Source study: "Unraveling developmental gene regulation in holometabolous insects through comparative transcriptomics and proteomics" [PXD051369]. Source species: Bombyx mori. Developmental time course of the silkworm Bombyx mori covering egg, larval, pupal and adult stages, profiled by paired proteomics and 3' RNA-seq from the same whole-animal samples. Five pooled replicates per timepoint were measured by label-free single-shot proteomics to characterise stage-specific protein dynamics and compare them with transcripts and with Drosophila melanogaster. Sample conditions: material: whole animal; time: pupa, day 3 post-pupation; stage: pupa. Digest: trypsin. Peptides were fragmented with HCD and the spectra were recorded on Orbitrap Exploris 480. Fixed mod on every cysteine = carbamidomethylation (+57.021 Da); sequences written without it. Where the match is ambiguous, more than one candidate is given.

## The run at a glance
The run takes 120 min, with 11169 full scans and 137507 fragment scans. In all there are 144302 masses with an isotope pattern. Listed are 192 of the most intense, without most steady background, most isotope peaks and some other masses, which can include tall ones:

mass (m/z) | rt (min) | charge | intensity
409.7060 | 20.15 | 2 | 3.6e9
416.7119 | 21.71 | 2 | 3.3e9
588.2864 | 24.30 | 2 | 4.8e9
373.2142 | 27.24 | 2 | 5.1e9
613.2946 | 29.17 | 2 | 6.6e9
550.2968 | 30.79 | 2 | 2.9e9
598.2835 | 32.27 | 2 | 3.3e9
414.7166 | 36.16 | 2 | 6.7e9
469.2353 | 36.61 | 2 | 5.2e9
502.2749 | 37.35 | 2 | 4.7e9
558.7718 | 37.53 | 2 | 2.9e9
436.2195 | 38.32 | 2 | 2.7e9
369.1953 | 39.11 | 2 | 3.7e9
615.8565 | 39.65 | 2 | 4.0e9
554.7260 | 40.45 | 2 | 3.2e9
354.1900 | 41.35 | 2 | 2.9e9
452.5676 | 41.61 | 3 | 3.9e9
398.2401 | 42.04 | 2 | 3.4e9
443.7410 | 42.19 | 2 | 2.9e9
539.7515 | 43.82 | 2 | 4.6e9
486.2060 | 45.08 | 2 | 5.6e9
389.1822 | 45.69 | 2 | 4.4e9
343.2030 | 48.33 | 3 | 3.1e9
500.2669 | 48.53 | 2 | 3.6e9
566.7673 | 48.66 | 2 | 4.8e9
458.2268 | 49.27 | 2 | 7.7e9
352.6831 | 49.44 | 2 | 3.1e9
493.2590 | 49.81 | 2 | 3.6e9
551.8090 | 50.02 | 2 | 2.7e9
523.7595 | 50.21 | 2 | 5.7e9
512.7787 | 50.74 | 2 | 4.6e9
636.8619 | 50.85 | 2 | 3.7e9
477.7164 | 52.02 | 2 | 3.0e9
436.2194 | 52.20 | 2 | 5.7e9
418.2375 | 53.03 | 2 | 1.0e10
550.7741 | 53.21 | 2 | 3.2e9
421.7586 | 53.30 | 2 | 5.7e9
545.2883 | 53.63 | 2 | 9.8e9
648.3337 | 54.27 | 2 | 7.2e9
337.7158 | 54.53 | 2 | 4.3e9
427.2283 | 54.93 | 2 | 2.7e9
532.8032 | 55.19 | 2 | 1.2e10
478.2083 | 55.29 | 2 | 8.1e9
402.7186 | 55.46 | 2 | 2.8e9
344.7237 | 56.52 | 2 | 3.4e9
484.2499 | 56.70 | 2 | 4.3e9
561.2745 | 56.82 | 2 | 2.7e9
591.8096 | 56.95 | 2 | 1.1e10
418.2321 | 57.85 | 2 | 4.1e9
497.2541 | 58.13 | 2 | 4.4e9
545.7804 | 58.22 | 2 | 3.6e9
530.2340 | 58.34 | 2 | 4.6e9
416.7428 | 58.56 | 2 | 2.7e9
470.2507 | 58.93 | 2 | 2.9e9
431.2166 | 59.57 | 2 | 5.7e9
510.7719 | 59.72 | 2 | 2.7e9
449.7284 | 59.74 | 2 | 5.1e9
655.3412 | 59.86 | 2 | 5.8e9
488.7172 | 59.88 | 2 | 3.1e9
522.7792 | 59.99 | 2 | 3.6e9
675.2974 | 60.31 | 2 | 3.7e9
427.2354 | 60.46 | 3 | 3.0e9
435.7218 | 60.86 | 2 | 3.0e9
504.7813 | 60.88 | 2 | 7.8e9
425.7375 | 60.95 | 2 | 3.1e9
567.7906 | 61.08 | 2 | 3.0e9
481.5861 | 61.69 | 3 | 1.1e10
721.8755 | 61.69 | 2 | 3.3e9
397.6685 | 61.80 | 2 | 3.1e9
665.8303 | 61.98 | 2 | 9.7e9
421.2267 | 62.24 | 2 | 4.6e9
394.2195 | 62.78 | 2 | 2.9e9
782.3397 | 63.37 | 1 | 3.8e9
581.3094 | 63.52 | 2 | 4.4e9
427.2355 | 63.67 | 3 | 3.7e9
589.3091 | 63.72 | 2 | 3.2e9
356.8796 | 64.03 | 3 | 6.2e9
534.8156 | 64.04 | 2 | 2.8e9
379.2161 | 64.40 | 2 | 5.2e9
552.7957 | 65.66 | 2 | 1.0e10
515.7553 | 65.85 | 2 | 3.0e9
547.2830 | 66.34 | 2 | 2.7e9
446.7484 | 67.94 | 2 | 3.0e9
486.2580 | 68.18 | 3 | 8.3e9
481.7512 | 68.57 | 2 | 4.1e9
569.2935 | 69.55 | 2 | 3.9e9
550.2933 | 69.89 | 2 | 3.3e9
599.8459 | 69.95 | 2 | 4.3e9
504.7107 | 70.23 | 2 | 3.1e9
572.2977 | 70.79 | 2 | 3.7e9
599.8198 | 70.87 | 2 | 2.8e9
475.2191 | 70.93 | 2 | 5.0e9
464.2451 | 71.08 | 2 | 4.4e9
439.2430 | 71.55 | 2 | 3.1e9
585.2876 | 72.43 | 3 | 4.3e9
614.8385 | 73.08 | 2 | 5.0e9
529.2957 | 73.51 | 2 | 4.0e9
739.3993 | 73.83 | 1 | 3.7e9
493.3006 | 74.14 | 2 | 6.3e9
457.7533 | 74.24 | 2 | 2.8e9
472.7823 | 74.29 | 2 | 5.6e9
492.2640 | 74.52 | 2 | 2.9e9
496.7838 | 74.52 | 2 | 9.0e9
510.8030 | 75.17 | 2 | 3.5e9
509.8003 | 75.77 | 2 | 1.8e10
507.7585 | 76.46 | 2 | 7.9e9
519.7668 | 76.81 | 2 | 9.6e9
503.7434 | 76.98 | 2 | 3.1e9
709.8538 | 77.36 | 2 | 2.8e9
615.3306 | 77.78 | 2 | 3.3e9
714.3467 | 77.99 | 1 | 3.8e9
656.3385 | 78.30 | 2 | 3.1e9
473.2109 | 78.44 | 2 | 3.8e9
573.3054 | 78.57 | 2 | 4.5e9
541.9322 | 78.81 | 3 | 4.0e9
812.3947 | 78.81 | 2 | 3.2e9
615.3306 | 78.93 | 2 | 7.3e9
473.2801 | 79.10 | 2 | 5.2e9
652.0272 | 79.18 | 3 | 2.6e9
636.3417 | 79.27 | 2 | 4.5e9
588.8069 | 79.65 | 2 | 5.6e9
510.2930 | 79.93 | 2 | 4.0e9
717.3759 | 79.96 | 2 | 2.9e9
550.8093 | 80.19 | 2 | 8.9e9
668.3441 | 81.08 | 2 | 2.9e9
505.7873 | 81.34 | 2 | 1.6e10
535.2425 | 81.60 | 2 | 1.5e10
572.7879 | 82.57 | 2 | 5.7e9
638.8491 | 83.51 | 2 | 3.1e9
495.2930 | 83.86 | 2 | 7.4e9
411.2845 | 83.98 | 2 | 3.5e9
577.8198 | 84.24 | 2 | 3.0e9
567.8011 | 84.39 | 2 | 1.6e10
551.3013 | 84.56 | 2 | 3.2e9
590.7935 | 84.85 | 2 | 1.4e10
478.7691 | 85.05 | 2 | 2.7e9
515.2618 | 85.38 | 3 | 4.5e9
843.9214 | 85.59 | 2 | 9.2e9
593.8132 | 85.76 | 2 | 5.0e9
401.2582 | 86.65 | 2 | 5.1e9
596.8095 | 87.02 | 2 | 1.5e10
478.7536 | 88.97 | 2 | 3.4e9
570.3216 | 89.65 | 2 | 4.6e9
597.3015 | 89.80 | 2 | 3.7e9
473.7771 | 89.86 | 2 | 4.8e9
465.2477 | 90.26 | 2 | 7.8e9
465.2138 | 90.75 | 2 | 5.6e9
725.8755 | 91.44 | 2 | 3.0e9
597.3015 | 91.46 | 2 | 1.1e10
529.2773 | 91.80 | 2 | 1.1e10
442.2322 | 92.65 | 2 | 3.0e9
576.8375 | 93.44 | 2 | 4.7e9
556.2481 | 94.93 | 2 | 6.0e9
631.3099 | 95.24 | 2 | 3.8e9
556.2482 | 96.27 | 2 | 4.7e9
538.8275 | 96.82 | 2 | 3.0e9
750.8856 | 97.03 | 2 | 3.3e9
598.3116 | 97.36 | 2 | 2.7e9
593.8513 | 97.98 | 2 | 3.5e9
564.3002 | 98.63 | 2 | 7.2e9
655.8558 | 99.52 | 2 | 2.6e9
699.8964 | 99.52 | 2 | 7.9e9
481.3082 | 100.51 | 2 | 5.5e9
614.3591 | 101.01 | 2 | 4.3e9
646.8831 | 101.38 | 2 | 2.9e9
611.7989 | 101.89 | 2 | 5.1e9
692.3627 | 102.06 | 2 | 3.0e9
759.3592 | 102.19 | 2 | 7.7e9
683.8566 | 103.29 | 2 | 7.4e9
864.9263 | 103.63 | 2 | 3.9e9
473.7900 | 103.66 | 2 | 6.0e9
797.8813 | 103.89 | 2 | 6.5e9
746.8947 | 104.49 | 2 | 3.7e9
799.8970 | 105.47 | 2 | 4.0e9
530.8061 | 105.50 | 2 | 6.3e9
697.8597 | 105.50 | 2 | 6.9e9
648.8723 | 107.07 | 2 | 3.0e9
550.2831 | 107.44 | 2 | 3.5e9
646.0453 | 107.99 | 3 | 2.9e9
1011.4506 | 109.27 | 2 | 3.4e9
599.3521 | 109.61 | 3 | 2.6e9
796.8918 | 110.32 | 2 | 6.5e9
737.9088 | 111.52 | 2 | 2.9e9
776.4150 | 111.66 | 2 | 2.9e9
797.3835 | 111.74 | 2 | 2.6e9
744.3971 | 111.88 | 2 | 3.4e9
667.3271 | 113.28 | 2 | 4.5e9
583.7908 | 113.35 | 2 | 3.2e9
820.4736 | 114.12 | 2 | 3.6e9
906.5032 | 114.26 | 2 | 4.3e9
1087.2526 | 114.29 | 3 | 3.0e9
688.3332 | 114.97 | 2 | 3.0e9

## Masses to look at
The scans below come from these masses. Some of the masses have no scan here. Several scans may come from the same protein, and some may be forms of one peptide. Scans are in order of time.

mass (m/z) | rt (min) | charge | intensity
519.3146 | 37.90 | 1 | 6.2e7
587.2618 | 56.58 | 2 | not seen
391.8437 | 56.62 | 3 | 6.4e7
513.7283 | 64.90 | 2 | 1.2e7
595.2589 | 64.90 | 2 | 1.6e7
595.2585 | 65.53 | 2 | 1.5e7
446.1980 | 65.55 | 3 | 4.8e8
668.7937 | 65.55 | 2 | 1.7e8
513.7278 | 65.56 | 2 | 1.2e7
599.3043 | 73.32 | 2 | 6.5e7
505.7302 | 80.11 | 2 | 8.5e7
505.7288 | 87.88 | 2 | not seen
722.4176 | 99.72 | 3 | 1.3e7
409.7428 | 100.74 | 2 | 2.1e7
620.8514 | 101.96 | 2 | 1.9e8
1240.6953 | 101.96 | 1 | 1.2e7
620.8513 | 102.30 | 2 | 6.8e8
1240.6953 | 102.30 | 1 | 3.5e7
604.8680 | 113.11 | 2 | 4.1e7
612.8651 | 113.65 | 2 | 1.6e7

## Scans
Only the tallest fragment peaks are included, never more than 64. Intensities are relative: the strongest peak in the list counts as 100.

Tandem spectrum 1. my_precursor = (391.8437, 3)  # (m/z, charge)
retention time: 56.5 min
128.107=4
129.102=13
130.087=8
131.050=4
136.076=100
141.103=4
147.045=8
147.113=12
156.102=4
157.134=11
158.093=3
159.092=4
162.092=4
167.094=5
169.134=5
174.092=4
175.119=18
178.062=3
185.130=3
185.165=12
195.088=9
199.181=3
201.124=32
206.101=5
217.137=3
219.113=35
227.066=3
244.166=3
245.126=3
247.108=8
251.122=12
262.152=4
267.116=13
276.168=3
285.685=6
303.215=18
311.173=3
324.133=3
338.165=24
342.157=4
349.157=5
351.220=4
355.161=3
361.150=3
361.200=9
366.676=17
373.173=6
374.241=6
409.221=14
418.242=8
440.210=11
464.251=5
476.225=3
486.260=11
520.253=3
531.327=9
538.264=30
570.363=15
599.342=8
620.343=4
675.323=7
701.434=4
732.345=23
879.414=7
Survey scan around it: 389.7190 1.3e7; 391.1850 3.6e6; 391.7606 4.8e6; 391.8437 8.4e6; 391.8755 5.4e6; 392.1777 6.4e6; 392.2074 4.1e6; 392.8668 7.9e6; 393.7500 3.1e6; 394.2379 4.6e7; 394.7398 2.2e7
Labelled peaks: immonium Y 136.08, y1-NH3 158.09, GH-CO internal 167.09, y1 175.12, GH internal 195.09, y2-NH3 245.13, y2 262.15, a2 267.12, GHE internal 324.13, y5^2 338.17, FGH internal 342.16, y6^2 366.68, y3 409.22, y7^2 440.21, y4-H2O 520.25, y4 538.26, y5 675.32, y6 732.35, y7 879.41
Peptide candidates:
1. YMFGHEFSR (99%)
Protein: Antichymotrypsin-1 (Q03383)

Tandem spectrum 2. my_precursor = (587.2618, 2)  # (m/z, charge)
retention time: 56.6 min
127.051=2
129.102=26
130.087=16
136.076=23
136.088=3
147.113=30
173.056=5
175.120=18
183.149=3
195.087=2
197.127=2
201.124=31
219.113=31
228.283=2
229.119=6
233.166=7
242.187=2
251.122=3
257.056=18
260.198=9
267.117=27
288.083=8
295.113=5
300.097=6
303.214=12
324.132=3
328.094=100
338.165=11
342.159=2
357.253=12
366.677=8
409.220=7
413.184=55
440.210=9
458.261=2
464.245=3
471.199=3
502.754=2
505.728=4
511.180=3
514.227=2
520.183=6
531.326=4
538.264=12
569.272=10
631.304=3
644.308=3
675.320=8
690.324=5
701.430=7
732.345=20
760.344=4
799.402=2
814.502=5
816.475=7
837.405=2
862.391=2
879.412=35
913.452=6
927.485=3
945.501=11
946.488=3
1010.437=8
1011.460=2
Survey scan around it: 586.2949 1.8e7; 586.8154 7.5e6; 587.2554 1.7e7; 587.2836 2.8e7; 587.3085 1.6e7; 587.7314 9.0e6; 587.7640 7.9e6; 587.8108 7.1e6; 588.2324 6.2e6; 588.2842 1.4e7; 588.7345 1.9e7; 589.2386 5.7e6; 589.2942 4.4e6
Same neutral mass as scan 1, in a different charge state and at about the same time. Shared peaks include scan 1's y3, y4, y5, y5^2, y6, y6^2, y7 and y7^2.
Labelled peaks: immonium Y 136.08, y1 175.12, a2 267.12, b2 295.11, GHE internal 324.13, y5^2 338.17, FGH internal 342.16, y6^2 366.68, y3 409.22, y7^2 440.21, FGHE internal 471.20, y8^2 505.73, y4 538.26, y5 675.32, y6 732.35, y7-NH3 862.39, y7 879.41
Peptide candidates:
1. YMFGHEFSR (99%)
Protein: Antichymotrypsin-1 (Q03383)

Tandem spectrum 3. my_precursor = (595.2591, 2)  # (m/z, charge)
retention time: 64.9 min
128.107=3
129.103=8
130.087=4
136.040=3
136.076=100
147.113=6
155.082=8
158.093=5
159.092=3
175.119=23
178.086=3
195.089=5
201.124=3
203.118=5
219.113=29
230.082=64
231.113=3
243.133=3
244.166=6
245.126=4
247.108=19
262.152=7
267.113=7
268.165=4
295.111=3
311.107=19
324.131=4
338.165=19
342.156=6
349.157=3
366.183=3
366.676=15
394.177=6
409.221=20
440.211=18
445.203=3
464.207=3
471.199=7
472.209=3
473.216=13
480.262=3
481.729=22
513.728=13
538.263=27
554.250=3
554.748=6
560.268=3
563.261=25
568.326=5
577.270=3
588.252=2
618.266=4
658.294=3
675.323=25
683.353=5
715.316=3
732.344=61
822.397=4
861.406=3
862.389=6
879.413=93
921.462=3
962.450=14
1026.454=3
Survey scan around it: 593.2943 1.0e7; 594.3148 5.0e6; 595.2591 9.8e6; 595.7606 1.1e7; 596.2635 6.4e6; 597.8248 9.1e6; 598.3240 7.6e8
Relative to scan 1, the neutral mass is about 15.99 Da heavier. Recurring here: that scan's y3, y4, y5, y5^2, y6, y6^2, y7 and y7^2.
Labelled peaks: immonium Y 136.08, y1-NH3 158.09, y1 175.12, GH internal 195.09, y2-NH3 245.13, b2-CH4SO 247.11, y2 262.15, M(ox)F internal 295.11, b2 311.11, GHE internal 324.13, y5^2 338.17, FGH internal 342.16, y6^2 366.68, b3-CH4SO 394.18, y3 409.22, y7^2 440.21, FGHE internal 471.20, y8-CH4SO^2 481.73, y8^2 513.73, y4 538.26, precursor-CH4SO^2 563.26, y5-NH3 658.29, y5 675.32, y6-NH3 715.32, y6 732.34, y7-H2O 861.41, y7-NH3 862.39, y7 879.41, y8-CH4SO 962.45, y8 1026.45
Peptide candidates:
1. YM(ox)FGHEFSR (99%)
Protein: Antichymotrypsin-1 (Q03383)

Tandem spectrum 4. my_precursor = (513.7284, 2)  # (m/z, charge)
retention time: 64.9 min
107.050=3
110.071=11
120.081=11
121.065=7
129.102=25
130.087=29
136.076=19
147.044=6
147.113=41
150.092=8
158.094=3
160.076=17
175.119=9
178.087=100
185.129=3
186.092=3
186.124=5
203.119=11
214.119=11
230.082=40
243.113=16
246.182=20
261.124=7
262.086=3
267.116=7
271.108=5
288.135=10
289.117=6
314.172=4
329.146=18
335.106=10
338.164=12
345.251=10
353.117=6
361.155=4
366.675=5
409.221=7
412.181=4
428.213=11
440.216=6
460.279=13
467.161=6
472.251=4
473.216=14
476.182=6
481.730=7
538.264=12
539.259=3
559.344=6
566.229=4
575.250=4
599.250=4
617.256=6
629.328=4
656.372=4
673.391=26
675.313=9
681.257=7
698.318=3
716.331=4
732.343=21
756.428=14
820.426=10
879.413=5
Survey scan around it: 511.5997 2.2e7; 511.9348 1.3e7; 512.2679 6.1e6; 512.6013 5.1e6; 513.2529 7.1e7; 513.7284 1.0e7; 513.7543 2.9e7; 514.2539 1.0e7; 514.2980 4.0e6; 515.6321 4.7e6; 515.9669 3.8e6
Compared with scan 3, this peptide measures about 163.06 Da lighter. The two peak together, so the shorter may have broken off the longer in the ion source. Recurring here: scan 3's y1, y3, y4, y5^2, y6, y6^2 and y7.
Labelled peaks: immonium H 110.07, immonium F 120.08, y1-NH3 158.09, y1 175.12, y4-NH3^2 261.12, a2 267.12, b3-CH4SO 288.14, y5^2 338.16, y6^2 366.68, y3 409.22, precursor-CH4SO^2 481.73, y4 538.26, y6 732.34, y7 879.41
Peptide candidates:
1. M(ox)FGHEFSR (95%)
Protein: Antichymotrypsin-1 (Q03383)

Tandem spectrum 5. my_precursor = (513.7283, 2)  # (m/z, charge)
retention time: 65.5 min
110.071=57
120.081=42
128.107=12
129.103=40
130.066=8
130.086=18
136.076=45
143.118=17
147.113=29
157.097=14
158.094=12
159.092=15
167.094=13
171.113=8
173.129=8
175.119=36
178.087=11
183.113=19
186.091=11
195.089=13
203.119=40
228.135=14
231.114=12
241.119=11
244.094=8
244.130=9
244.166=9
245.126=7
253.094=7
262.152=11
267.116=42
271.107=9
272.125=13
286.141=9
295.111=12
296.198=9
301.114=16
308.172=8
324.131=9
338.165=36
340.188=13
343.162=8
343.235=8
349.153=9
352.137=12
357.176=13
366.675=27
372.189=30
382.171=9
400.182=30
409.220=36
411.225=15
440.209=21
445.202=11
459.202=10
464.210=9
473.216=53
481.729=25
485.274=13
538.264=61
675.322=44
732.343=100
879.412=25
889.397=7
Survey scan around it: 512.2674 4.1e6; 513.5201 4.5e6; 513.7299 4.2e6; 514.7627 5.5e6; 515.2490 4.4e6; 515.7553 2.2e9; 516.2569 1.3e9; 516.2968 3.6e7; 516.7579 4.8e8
The same precursor as scan 4. Recurring here: scan 4's y1, y3, y4, y5^2, y6, y6^2 and y7.
Labelled peaks: immonium H 110.07, immonium F 120.08, y1-NH3 158.09, GH-CO internal 167.09, y1 175.12, GH internal 195.09, b2-CH4SO 231.11, y2-NH3 245.13, y2 262.15, a2 267.12, b2 295.11, GHE internal 324.13, y5^2 338.17, b3 352.14, y6^2 366.68, y3 409.22, y7^2 440.21, precursor-CH4SO^2 481.73, y4 538.26, y5 675.32, y6 732.34, y7 879.41
Peptide candidates:
1. M(ox)FGHEFSR (99%)
Protein: Antichymotrypsin-1 (Q03383)

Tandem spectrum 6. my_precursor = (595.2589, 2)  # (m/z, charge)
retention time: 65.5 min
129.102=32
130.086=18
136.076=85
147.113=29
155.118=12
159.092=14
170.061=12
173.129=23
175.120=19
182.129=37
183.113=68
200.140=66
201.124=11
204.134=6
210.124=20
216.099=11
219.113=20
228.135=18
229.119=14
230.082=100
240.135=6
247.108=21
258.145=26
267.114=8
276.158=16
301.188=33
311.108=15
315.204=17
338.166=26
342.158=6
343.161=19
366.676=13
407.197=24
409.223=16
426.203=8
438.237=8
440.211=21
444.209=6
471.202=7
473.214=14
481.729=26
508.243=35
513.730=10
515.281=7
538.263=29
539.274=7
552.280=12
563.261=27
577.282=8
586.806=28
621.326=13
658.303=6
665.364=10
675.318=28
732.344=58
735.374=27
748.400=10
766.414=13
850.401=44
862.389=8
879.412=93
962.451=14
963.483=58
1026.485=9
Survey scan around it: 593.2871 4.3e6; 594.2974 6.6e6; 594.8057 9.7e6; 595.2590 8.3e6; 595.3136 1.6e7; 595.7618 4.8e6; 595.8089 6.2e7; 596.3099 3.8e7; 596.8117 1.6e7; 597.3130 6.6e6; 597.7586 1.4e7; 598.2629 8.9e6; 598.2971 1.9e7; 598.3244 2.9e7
Same precursor as scan 3. Shared peaks include scan 3's y4, y5, y5^2, y6, y6^2, y7, y7^2 and y8^2.
Labelled peaks: immonium Y 136.08, y1 175.12, b2-CH4SO 247.11, b2 311.11, y5^2 338.17, FGH internal 342.16, y6^2 366.68, y3 409.22, y7^2 440.21, FGHE internal 471.20, y8-CH4SO^2 481.73, y8^2 513.73, y4 538.26, precursor-CH4SO^2 563.26, y5-NH3 658.30, y5 675.32, y6 732.34, y7-NH3 862.39, y7 879.41, y8-CH4SO 962.45
Peptide candidates:
1. YM(ox)FGHEFSR (99%)
Protein: Antichymotrypsin-1 (Q03383)

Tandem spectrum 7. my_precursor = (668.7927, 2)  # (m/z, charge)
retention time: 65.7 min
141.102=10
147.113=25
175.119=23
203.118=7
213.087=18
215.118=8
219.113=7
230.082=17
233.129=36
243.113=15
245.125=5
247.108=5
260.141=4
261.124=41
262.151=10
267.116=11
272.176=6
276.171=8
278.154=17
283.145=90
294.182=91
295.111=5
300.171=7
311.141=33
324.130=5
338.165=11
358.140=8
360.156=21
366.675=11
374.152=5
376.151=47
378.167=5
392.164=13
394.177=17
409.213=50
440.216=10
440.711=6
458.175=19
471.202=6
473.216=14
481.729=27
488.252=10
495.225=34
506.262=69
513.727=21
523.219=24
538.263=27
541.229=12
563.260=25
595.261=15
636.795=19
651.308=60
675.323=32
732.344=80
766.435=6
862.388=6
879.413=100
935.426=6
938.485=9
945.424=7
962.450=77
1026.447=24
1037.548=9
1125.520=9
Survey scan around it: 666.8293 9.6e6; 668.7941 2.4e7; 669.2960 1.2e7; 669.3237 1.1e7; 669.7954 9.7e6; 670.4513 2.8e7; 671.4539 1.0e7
Compared with scan 3, this peptide measures about 147.07 Da heavier. Recurring here: scan 3's y4, y5, y5^2, y6, y6^2, y7, y8 and y8^2. Shifted by that mass: scan 3's b2 to 458.18 (b3 here).
Labelled peaks: y1 175.12, y2-NH3 245.13, y2 262.15, a2 283.15, b2 311.14, GHE internal 324.13, y5^2 338.17, y6^2 366.68, b3-CH4SO 394.18, b3 458.18, FGHE internal 471.20, y8-CH4SO^2 481.73, y8^2 513.73, y4 538.26, y9-CH4SO^2 563.26, y9^2 595.26, precursor-CH4SO^2 636.80, y5 675.32, y6 732.34, y7-NH3 862.39, y7 879.41, y8-CH4SO 962.45, y8 1026.45, y9-CH4SO 1125.52
Peptide candidates:
1. FYM(ox)FGHEFSR (99%)
Protein: Antichymotrypsin-1 (Q03383)

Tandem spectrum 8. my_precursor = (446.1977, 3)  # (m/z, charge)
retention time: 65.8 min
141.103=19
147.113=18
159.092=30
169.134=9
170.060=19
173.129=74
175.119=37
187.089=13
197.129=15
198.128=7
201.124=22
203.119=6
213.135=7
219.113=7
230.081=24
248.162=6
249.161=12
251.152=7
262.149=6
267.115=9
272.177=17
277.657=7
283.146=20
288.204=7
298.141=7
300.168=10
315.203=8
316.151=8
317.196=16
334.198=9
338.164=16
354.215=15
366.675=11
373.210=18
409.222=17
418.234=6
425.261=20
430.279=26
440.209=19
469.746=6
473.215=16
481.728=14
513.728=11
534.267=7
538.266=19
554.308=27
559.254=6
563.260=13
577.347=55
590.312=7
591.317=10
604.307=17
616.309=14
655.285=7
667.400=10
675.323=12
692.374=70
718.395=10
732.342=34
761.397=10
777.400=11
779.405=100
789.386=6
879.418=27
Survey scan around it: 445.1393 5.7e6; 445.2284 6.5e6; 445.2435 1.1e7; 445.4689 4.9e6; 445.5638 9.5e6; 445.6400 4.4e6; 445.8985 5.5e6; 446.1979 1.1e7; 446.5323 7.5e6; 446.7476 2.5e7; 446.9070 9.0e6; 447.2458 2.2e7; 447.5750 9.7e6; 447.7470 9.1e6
Same neutral mass as scan 7, in a different charge state and at about the same time. Recurring here: that scan's y2, y4, y5, y5^2, y6, y6^2, y7 and y8^2.
Labelled peaks: y1 175.12, y2 262.15, a2 283.15, y5^2 338.16, y6^2 366.68, y3 409.22, y7^2 440.21, y8-CH4SO^2 481.73, y8^2 513.73, y4 538.27, y5 675.32, y6 732.34, y7 879.42
Peptide candidates:
1. FYM(ox)FGHEFSR (99%)
Protein: Antichymotrypsin-1 (Q03383)

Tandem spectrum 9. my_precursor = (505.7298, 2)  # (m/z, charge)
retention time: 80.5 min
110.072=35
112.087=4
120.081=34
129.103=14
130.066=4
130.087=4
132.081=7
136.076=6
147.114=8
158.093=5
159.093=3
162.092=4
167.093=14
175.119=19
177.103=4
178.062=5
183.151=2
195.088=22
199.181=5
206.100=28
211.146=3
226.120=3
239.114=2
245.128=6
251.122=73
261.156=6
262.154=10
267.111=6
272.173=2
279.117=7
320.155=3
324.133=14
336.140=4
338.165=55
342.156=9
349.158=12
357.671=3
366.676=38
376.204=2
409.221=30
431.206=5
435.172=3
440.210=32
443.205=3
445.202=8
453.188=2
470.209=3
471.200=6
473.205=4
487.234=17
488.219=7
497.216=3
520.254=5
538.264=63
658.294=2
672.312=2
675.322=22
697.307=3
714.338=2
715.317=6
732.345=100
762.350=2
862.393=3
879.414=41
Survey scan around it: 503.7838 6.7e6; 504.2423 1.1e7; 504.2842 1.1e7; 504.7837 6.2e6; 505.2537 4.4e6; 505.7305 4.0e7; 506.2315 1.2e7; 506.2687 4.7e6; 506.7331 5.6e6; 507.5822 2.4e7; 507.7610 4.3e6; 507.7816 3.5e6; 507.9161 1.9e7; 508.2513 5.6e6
Relative to scan 5, this peptide measures about 16.00 Da lighter. Shared peaks include scan 5's y3, y4, y5, y5^2, y6, y6^2, y7 and y7^2. Shifted by that mass: that scan's b2 to 279.12, b3 to 336.14.
Labelled peaks: immonium H 110.07, immonium R-NH3 112.09, immonium F 120.08, y1-NH3 158.09, GH-CO internal 167.09, y1 175.12, GH internal 195.09, HE-CO internal 239.11, y2-NH3 245.13, a2 251.12, y2 262.15, HE internal 267.11, b2 279.12, GHE internal 324.13, b3 336.14, y5^2 338.17, FGH internal 342.16, y6-H2O^2 357.67, y6^2 366.68, y3 409.22, y7-H2O^2 431.21, y7^2 440.21, FGHE internal 471.20, precursor-NH3^2 497.22, y4-H2O 520.25, y4 538.26, y5-NH3 658.29, y5 675.32, y6-H2O 714.34, y6-NH3 715.32, y6 732.35, y7-NH3 862.39, y7 879.41
Peptide candidates:
1. MFGHEFSR (99%)
Protein: Antichymotrypsin-1 (Q03383)

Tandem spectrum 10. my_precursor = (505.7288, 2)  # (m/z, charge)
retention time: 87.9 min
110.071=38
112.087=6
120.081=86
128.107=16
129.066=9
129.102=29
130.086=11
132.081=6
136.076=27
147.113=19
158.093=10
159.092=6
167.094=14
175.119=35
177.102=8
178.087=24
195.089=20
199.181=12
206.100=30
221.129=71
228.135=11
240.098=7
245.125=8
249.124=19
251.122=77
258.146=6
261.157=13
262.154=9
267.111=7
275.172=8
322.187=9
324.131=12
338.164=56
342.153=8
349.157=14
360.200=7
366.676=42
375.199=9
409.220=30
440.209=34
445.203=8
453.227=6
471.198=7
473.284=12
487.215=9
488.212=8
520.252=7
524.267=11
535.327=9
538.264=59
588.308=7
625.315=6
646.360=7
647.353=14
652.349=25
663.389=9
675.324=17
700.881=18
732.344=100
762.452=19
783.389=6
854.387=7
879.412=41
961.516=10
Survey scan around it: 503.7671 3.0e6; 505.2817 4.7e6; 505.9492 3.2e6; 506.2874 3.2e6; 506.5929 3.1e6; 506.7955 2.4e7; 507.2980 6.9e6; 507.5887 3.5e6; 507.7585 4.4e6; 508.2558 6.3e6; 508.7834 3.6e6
The same precursor as scan 9, but 7 min later. Shared peaks include that scan's y3, y4, y5, y5^2, y6, y6^2, y7 and y7^2.
Labelled peaks: immonium H 110.07, immonium R-NH3 112.09, immonium F 120.08, y1-NH3 158.09, GH-CO internal 167.09, y1 175.12, GH internal 195.09, y2-NH3 245.13, a2 251.12, y2 262.15, HE internal 267.11, GHE internal 324.13, y5^2 338.16, y6^2 366.68, y3 409.22, y7^2 440.21, FGHE internal 471.20, y4-H2O 520.25, y4 538.26, y5 675.32, y6 732.34, y7 879.41
Peptide candidates:
1. MFGHEFSR (99%)
Protein: Antichymotrypsin-1 (Q03383)

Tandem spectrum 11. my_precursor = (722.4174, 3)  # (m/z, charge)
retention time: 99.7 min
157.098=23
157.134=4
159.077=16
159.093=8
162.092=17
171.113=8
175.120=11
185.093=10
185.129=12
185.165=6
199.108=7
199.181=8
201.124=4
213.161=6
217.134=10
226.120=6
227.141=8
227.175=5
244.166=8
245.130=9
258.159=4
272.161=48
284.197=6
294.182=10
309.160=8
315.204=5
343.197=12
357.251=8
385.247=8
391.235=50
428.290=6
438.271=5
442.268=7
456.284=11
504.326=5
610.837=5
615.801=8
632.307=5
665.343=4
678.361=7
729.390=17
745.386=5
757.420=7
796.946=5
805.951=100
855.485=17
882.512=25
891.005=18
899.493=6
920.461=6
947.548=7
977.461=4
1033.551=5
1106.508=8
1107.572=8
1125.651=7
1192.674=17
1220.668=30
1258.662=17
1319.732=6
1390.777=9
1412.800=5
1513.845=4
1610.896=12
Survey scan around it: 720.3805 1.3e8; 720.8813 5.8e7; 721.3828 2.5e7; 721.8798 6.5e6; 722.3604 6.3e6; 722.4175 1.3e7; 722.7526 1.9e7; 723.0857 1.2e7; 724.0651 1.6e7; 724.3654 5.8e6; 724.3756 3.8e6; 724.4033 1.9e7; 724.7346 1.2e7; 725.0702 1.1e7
Labelled peaks: PS-CO internal 157.10, IA-CO internal 157.13, b2 159.08, GL internal 171.11, PS internal 185.09, IA internal 185.13, PT internal 199.11, LI-CO internal 199.18, SL internal 201.12, PF-CO internal 217.13, LI internal 227.18, a3 244.17, PF internal 245.13, b3 272.16, GLI internal 284.20, y2 294.18, a4 357.25, b4 385.25, y3 391.24, a5 428.29, b5-H2O 438.27, b5 456.28, y14^2 757.42, y15-H2O^2 796.95, y15^2 805.95, y16^2 855.49, y8 882.51, y17^2 891.01, y18^2 947.55, y10 1125.65, y13 1412.80, y14 1513.85, y15 1610.90
Peptide candidates:
1. TGLIAVPTSSLSRPPPSLPFK (99%)
Protein: a variant or close relative of Antichymotrypsin-1 (Q03383)

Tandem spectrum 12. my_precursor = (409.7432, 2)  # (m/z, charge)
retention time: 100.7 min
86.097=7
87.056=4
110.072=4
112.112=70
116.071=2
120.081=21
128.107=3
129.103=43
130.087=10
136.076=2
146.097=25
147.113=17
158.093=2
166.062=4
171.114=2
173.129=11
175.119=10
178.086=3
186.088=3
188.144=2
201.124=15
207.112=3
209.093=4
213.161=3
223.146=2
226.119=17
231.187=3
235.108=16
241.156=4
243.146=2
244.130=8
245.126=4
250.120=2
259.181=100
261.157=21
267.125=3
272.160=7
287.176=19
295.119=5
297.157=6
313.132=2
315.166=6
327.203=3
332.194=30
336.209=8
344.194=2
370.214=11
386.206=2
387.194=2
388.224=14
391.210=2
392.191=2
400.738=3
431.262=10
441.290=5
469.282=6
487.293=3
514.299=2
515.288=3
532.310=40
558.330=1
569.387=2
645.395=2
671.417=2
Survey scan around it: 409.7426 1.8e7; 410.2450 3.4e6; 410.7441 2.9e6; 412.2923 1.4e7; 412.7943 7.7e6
Labelled peaks: immonium L/I 86.10, immonium N 87.06, immonium F 120.08, y1-H2O 129.10, y1-NH3 130.09, a1 146.10, y1 147.11, AN-CO internal 158.09, VA internal 171.11, TV-CO internal 173.13, AN internal 186.09, TV internal 201.12, y2-H2O 243.15, y2-NH3 244.13, a2 259.18, y2 261.16, TVA internal 272.16, b2 287.18, y3-NH3 315.17, y3 332.19, b3-H2O 370.21, TVAN internal 386.21, b3 388.22, precursor-H2O^2 400.74, y4 431.26, b4-H2O 469.28, b4 487.29, y5-H2O 514.30, y5-NH3 515.29, y5 532.31, b5 558.33, y6 645.40
Peptide candidates:
1. (+26)-FLTVANK (85%)
Protein: a variant or close relative of Antichymotrypsin-1 (Q03383)

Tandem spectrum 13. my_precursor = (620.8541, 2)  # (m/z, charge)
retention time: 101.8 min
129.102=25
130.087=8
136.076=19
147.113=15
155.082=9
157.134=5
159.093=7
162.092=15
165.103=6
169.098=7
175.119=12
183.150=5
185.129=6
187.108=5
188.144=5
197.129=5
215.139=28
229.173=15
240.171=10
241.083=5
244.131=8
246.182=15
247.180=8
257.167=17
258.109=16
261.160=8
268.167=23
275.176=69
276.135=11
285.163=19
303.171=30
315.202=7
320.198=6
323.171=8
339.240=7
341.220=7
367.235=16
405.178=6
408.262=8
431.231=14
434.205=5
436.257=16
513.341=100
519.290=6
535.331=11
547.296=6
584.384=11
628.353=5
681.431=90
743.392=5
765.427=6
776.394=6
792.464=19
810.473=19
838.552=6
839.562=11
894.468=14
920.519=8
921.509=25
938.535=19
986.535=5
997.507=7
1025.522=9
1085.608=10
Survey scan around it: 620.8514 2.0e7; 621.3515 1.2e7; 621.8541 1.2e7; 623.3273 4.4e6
Labelled peaks: y1-H2O 129.10, y1-NH3 130.09, y1 147.11, PG internal 155.08, PA internal 169.10, y2 246.18, QE internal 258.11, PGI internal 268.17, a2 275.18, FQ internal 276.14, b2-H2O 285.16, b2 303.17, PAPG internal 323.17, y7^2 341.22, PGIV internal 367.24, FQE internal 405.18, b3 431.23, PAPGI internal 436.26, y5 513.34, y6 584.38, y7 681.43, y8-H2O 792.46, y8 810.47, y9-H2O 920.52, y9-NH3 921.51, y9 938.54, y10 1085.61
Peptide candidates:
1. (ac)-IFQEPAPGIVK (85%)
Protein: a variant or close relative of Antichymotrypsin-1 (Q03383)

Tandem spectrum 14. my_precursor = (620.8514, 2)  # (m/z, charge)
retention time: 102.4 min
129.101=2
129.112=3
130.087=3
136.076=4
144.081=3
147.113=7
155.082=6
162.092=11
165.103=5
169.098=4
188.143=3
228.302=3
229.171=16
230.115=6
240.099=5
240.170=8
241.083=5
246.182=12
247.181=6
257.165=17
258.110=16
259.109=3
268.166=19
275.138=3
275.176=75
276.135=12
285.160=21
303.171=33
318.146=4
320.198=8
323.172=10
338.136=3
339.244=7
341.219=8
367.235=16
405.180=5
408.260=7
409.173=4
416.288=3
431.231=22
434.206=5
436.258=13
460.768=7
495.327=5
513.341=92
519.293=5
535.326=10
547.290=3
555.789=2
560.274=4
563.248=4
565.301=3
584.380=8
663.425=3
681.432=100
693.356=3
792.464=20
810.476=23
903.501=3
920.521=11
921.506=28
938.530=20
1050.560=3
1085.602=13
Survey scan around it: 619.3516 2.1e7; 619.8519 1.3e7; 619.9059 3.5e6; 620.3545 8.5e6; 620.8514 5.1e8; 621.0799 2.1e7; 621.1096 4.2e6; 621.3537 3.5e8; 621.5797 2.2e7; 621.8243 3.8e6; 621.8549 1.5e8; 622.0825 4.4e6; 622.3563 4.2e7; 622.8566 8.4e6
Same precursor as scan 13. The peaks in common include scan 13's y2, y5, y6, y7, y7^2, y8, y9 and y10.
Labelled peaks: y1-H2O 129.10, y1-NH3 130.09, y1 147.11, PG internal 155.08, PA internal 169.10, QE-CO internal 230.12, QE-H2O internal 240.10, y2 246.18, QE internal 258.11, PGI internal 268.17, a2 275.18, FQ internal 276.14, b2-H2O 285.16, b2 303.17, PAPG internal 323.17, y7^2 341.22, PGIV internal 367.24, FQE internal 405.18, y4 416.29, b3 431.23, PAPGI internal 436.26, y9-H2O^2 460.77, y5 513.34, PAPGIV internal 535.33, b4 560.27, y6 584.38, y7 681.43, y8-H2O 792.46, y8 810.48, y9-H2O 920.52, y9-NH3 921.51, y9 938.53, y10 1085.60
Peptide candidates:
1. (ac)-IFQEPAPGIVK (85%)
Protein: a variant or close relative of Antichymotrypsin-1 (Q03383)

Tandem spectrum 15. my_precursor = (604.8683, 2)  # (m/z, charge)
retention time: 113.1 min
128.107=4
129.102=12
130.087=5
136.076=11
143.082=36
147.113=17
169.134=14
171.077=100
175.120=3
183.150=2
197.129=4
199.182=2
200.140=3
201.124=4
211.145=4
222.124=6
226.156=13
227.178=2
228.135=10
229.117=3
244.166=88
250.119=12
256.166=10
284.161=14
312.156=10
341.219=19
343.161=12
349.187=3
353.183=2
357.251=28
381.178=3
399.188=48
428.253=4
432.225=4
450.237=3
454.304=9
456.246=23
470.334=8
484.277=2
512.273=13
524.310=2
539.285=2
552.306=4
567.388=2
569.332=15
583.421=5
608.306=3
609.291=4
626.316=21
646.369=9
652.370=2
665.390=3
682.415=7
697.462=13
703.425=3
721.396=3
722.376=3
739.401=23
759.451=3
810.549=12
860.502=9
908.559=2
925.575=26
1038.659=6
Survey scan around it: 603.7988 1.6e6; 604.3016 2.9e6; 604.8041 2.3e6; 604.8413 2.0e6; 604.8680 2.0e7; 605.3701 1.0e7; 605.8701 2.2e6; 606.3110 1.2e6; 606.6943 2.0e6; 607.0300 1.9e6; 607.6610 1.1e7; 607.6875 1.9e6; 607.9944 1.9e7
Labelled peaks: y1-H2O 129.10, y1-NH3 130.09, a2 143.08, y1 147.11, b2 171.08, LP-CO internal 183.15, II-CO internal 199.18, LN-CO internal 200.14, LD-CO internal 201.12, LP internal 211.15, y2-H2O 226.16, II internal 227.18, LN internal 228.14, LD internal 229.12, y2 244.17, a3 256.17, b3 284.16, LNI internal 341.22, DLN internal 343.16, y3 357.25, b4-H2O 381.18, b4 399.19, LNII internal 454.30, LDLN internal 456.25, y4 470.33, a5 484.28, b5 512.27, y5 583.42, b6-H2O 608.31, b6-NH3 609.29, b6 626.32, y6 697.46, b7-H2O 721.40, b7-NH3 722.38, b7 739.40, y7 810.55, y8 925.58, y9 1038.66
Peptide candidates:
1. (+26)-SGLDLNIILPK (90%)
Protein: a variant or close relative of Antichymotrypsin-1 (Q03383)

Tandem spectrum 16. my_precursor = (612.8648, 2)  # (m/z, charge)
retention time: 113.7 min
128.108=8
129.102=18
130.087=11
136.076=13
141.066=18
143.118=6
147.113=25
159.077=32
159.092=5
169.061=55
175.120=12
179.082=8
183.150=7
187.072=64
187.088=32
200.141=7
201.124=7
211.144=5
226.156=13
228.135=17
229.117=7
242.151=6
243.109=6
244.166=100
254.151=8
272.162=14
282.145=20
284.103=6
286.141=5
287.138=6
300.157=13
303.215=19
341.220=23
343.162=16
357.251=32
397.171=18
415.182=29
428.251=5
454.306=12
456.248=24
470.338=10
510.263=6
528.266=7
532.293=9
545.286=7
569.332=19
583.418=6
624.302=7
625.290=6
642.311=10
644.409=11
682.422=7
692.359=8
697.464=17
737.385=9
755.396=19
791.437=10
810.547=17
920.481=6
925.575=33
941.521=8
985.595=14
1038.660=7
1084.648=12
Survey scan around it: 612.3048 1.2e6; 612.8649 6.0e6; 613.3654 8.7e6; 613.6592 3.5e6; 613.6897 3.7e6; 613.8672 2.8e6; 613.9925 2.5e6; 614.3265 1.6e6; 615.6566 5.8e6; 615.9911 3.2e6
Compared with scan 15, the neutral mass is about 15.99 Da heavier. Recurring here: scan 15's y2, y3, y4, y5, y6, y7, y8 and y9. Shifted by that mass: that scan's b2 to 187.07, b3 to 300.16, b4 to 415.18, b5 to 528.27, b6 to 642.31.
Labelled peaks: y1-H2O 129.10, y1-NH3 130.09, y1 147.11, a2 159.08, b2-H2O 169.06, LP-CO internal 183.15, b2 187.07, LN-CO internal 200.14, LD-CO internal 201.12, LP internal 211.14, y2-H2O 226.16, LN internal 228.14, LD internal 229.12, y2 244.17, a3 272.16, b3-H2O 282.15, GLD internal 286.14, b3 300.16, LNI internal 341.22, DLN internal 343.16, y3 357.25, b4-H2O 397.17, b4 415.18, LNII internal 454.31, LDLN internal 456.25, y4 470.34, b5 528.27, y5 583.42, b6-H2O 624.30, b6-NH3 625.29, b6 642.31, y6 697.46, b7-H2O 737.39, b7 755.40, y7 810.55, y8 925.58, y9 1038.66
Peptide candidates:
1. (ac)-SGLDLNIILPK (90%)
Protein: a variant or close relative of Antichymotrypsin-1 (Q03383)

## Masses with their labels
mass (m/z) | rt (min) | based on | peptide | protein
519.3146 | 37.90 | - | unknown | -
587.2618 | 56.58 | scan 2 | YMFGHEFSR | Antichymotrypsin-1 (Q03383)
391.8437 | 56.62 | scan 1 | YMFGHEFSR | Antichymotrypsin-1 (Q03383)
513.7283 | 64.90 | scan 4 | M(ox)FGHEFSR | Antichymotrypsin-1 (Q03383)
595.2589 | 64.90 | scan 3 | YM(ox)FGHEFSR | Antichymotrypsin-1 (Q03383)
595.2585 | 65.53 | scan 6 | YM(ox)FGHEFSR | Antichymotrypsin-1 (Q03383)
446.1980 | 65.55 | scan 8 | FYM(ox)FGHEFSR | Antichymotrypsin-1 (Q03383)
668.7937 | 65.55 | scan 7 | FYM(ox)FGHEFSR | Antichymotrypsin-1 (Q03383)
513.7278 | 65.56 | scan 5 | M(ox)FGHEFSR | Antichymotrypsin-1 (Q03383)
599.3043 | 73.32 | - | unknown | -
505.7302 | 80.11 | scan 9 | MFGHEFSR | Antichymotrypsin-1 (Q03383)
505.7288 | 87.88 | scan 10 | MFGHEFSR | Antichymotrypsin-1 (Q03383)
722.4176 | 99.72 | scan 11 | TGLIAVPTSSLSRPPPSLPFK | a variant or close relative of Antichymotrypsin-1 (Q03383)
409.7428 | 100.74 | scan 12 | (+26)-FLTVANK | a variant or close relative of Antichymotrypsin-1 (Q03383)
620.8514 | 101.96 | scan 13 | (ac)-IFQEPAPGIVK | a variant or close relative of Antichymotrypsin-1 (Q03383)
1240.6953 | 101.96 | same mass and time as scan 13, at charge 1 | (ac)-IFQEPAPGIVK | a variant or close relative of Antichymotrypsin-1 (Q03383)
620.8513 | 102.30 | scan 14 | (ac)-IFQEPAPGIVK | a variant or close relative of Antichymotrypsin-1 (Q03383)
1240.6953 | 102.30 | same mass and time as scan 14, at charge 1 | (ac)-IFQEPAPGIVK | a variant or close relative of Antichymotrypsin-1 (Q03383)
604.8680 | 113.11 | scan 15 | (+26)-SGLDLNIILPK | a variant or close relative of Antichymotrypsin-1 (Q03383)
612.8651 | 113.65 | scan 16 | (ac)-SGLDLNIILPK | a variant or close relative of Antichymotrypsin-1 (Q03383)

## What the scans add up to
- Scans 1, 2, 3, 4, 5, 6, 7, 8, 9, 10, 11, 12, 13, 14, 15 and 16: 7 peptides of Antichymotrypsin-1 (Q03383) or of its close relatives.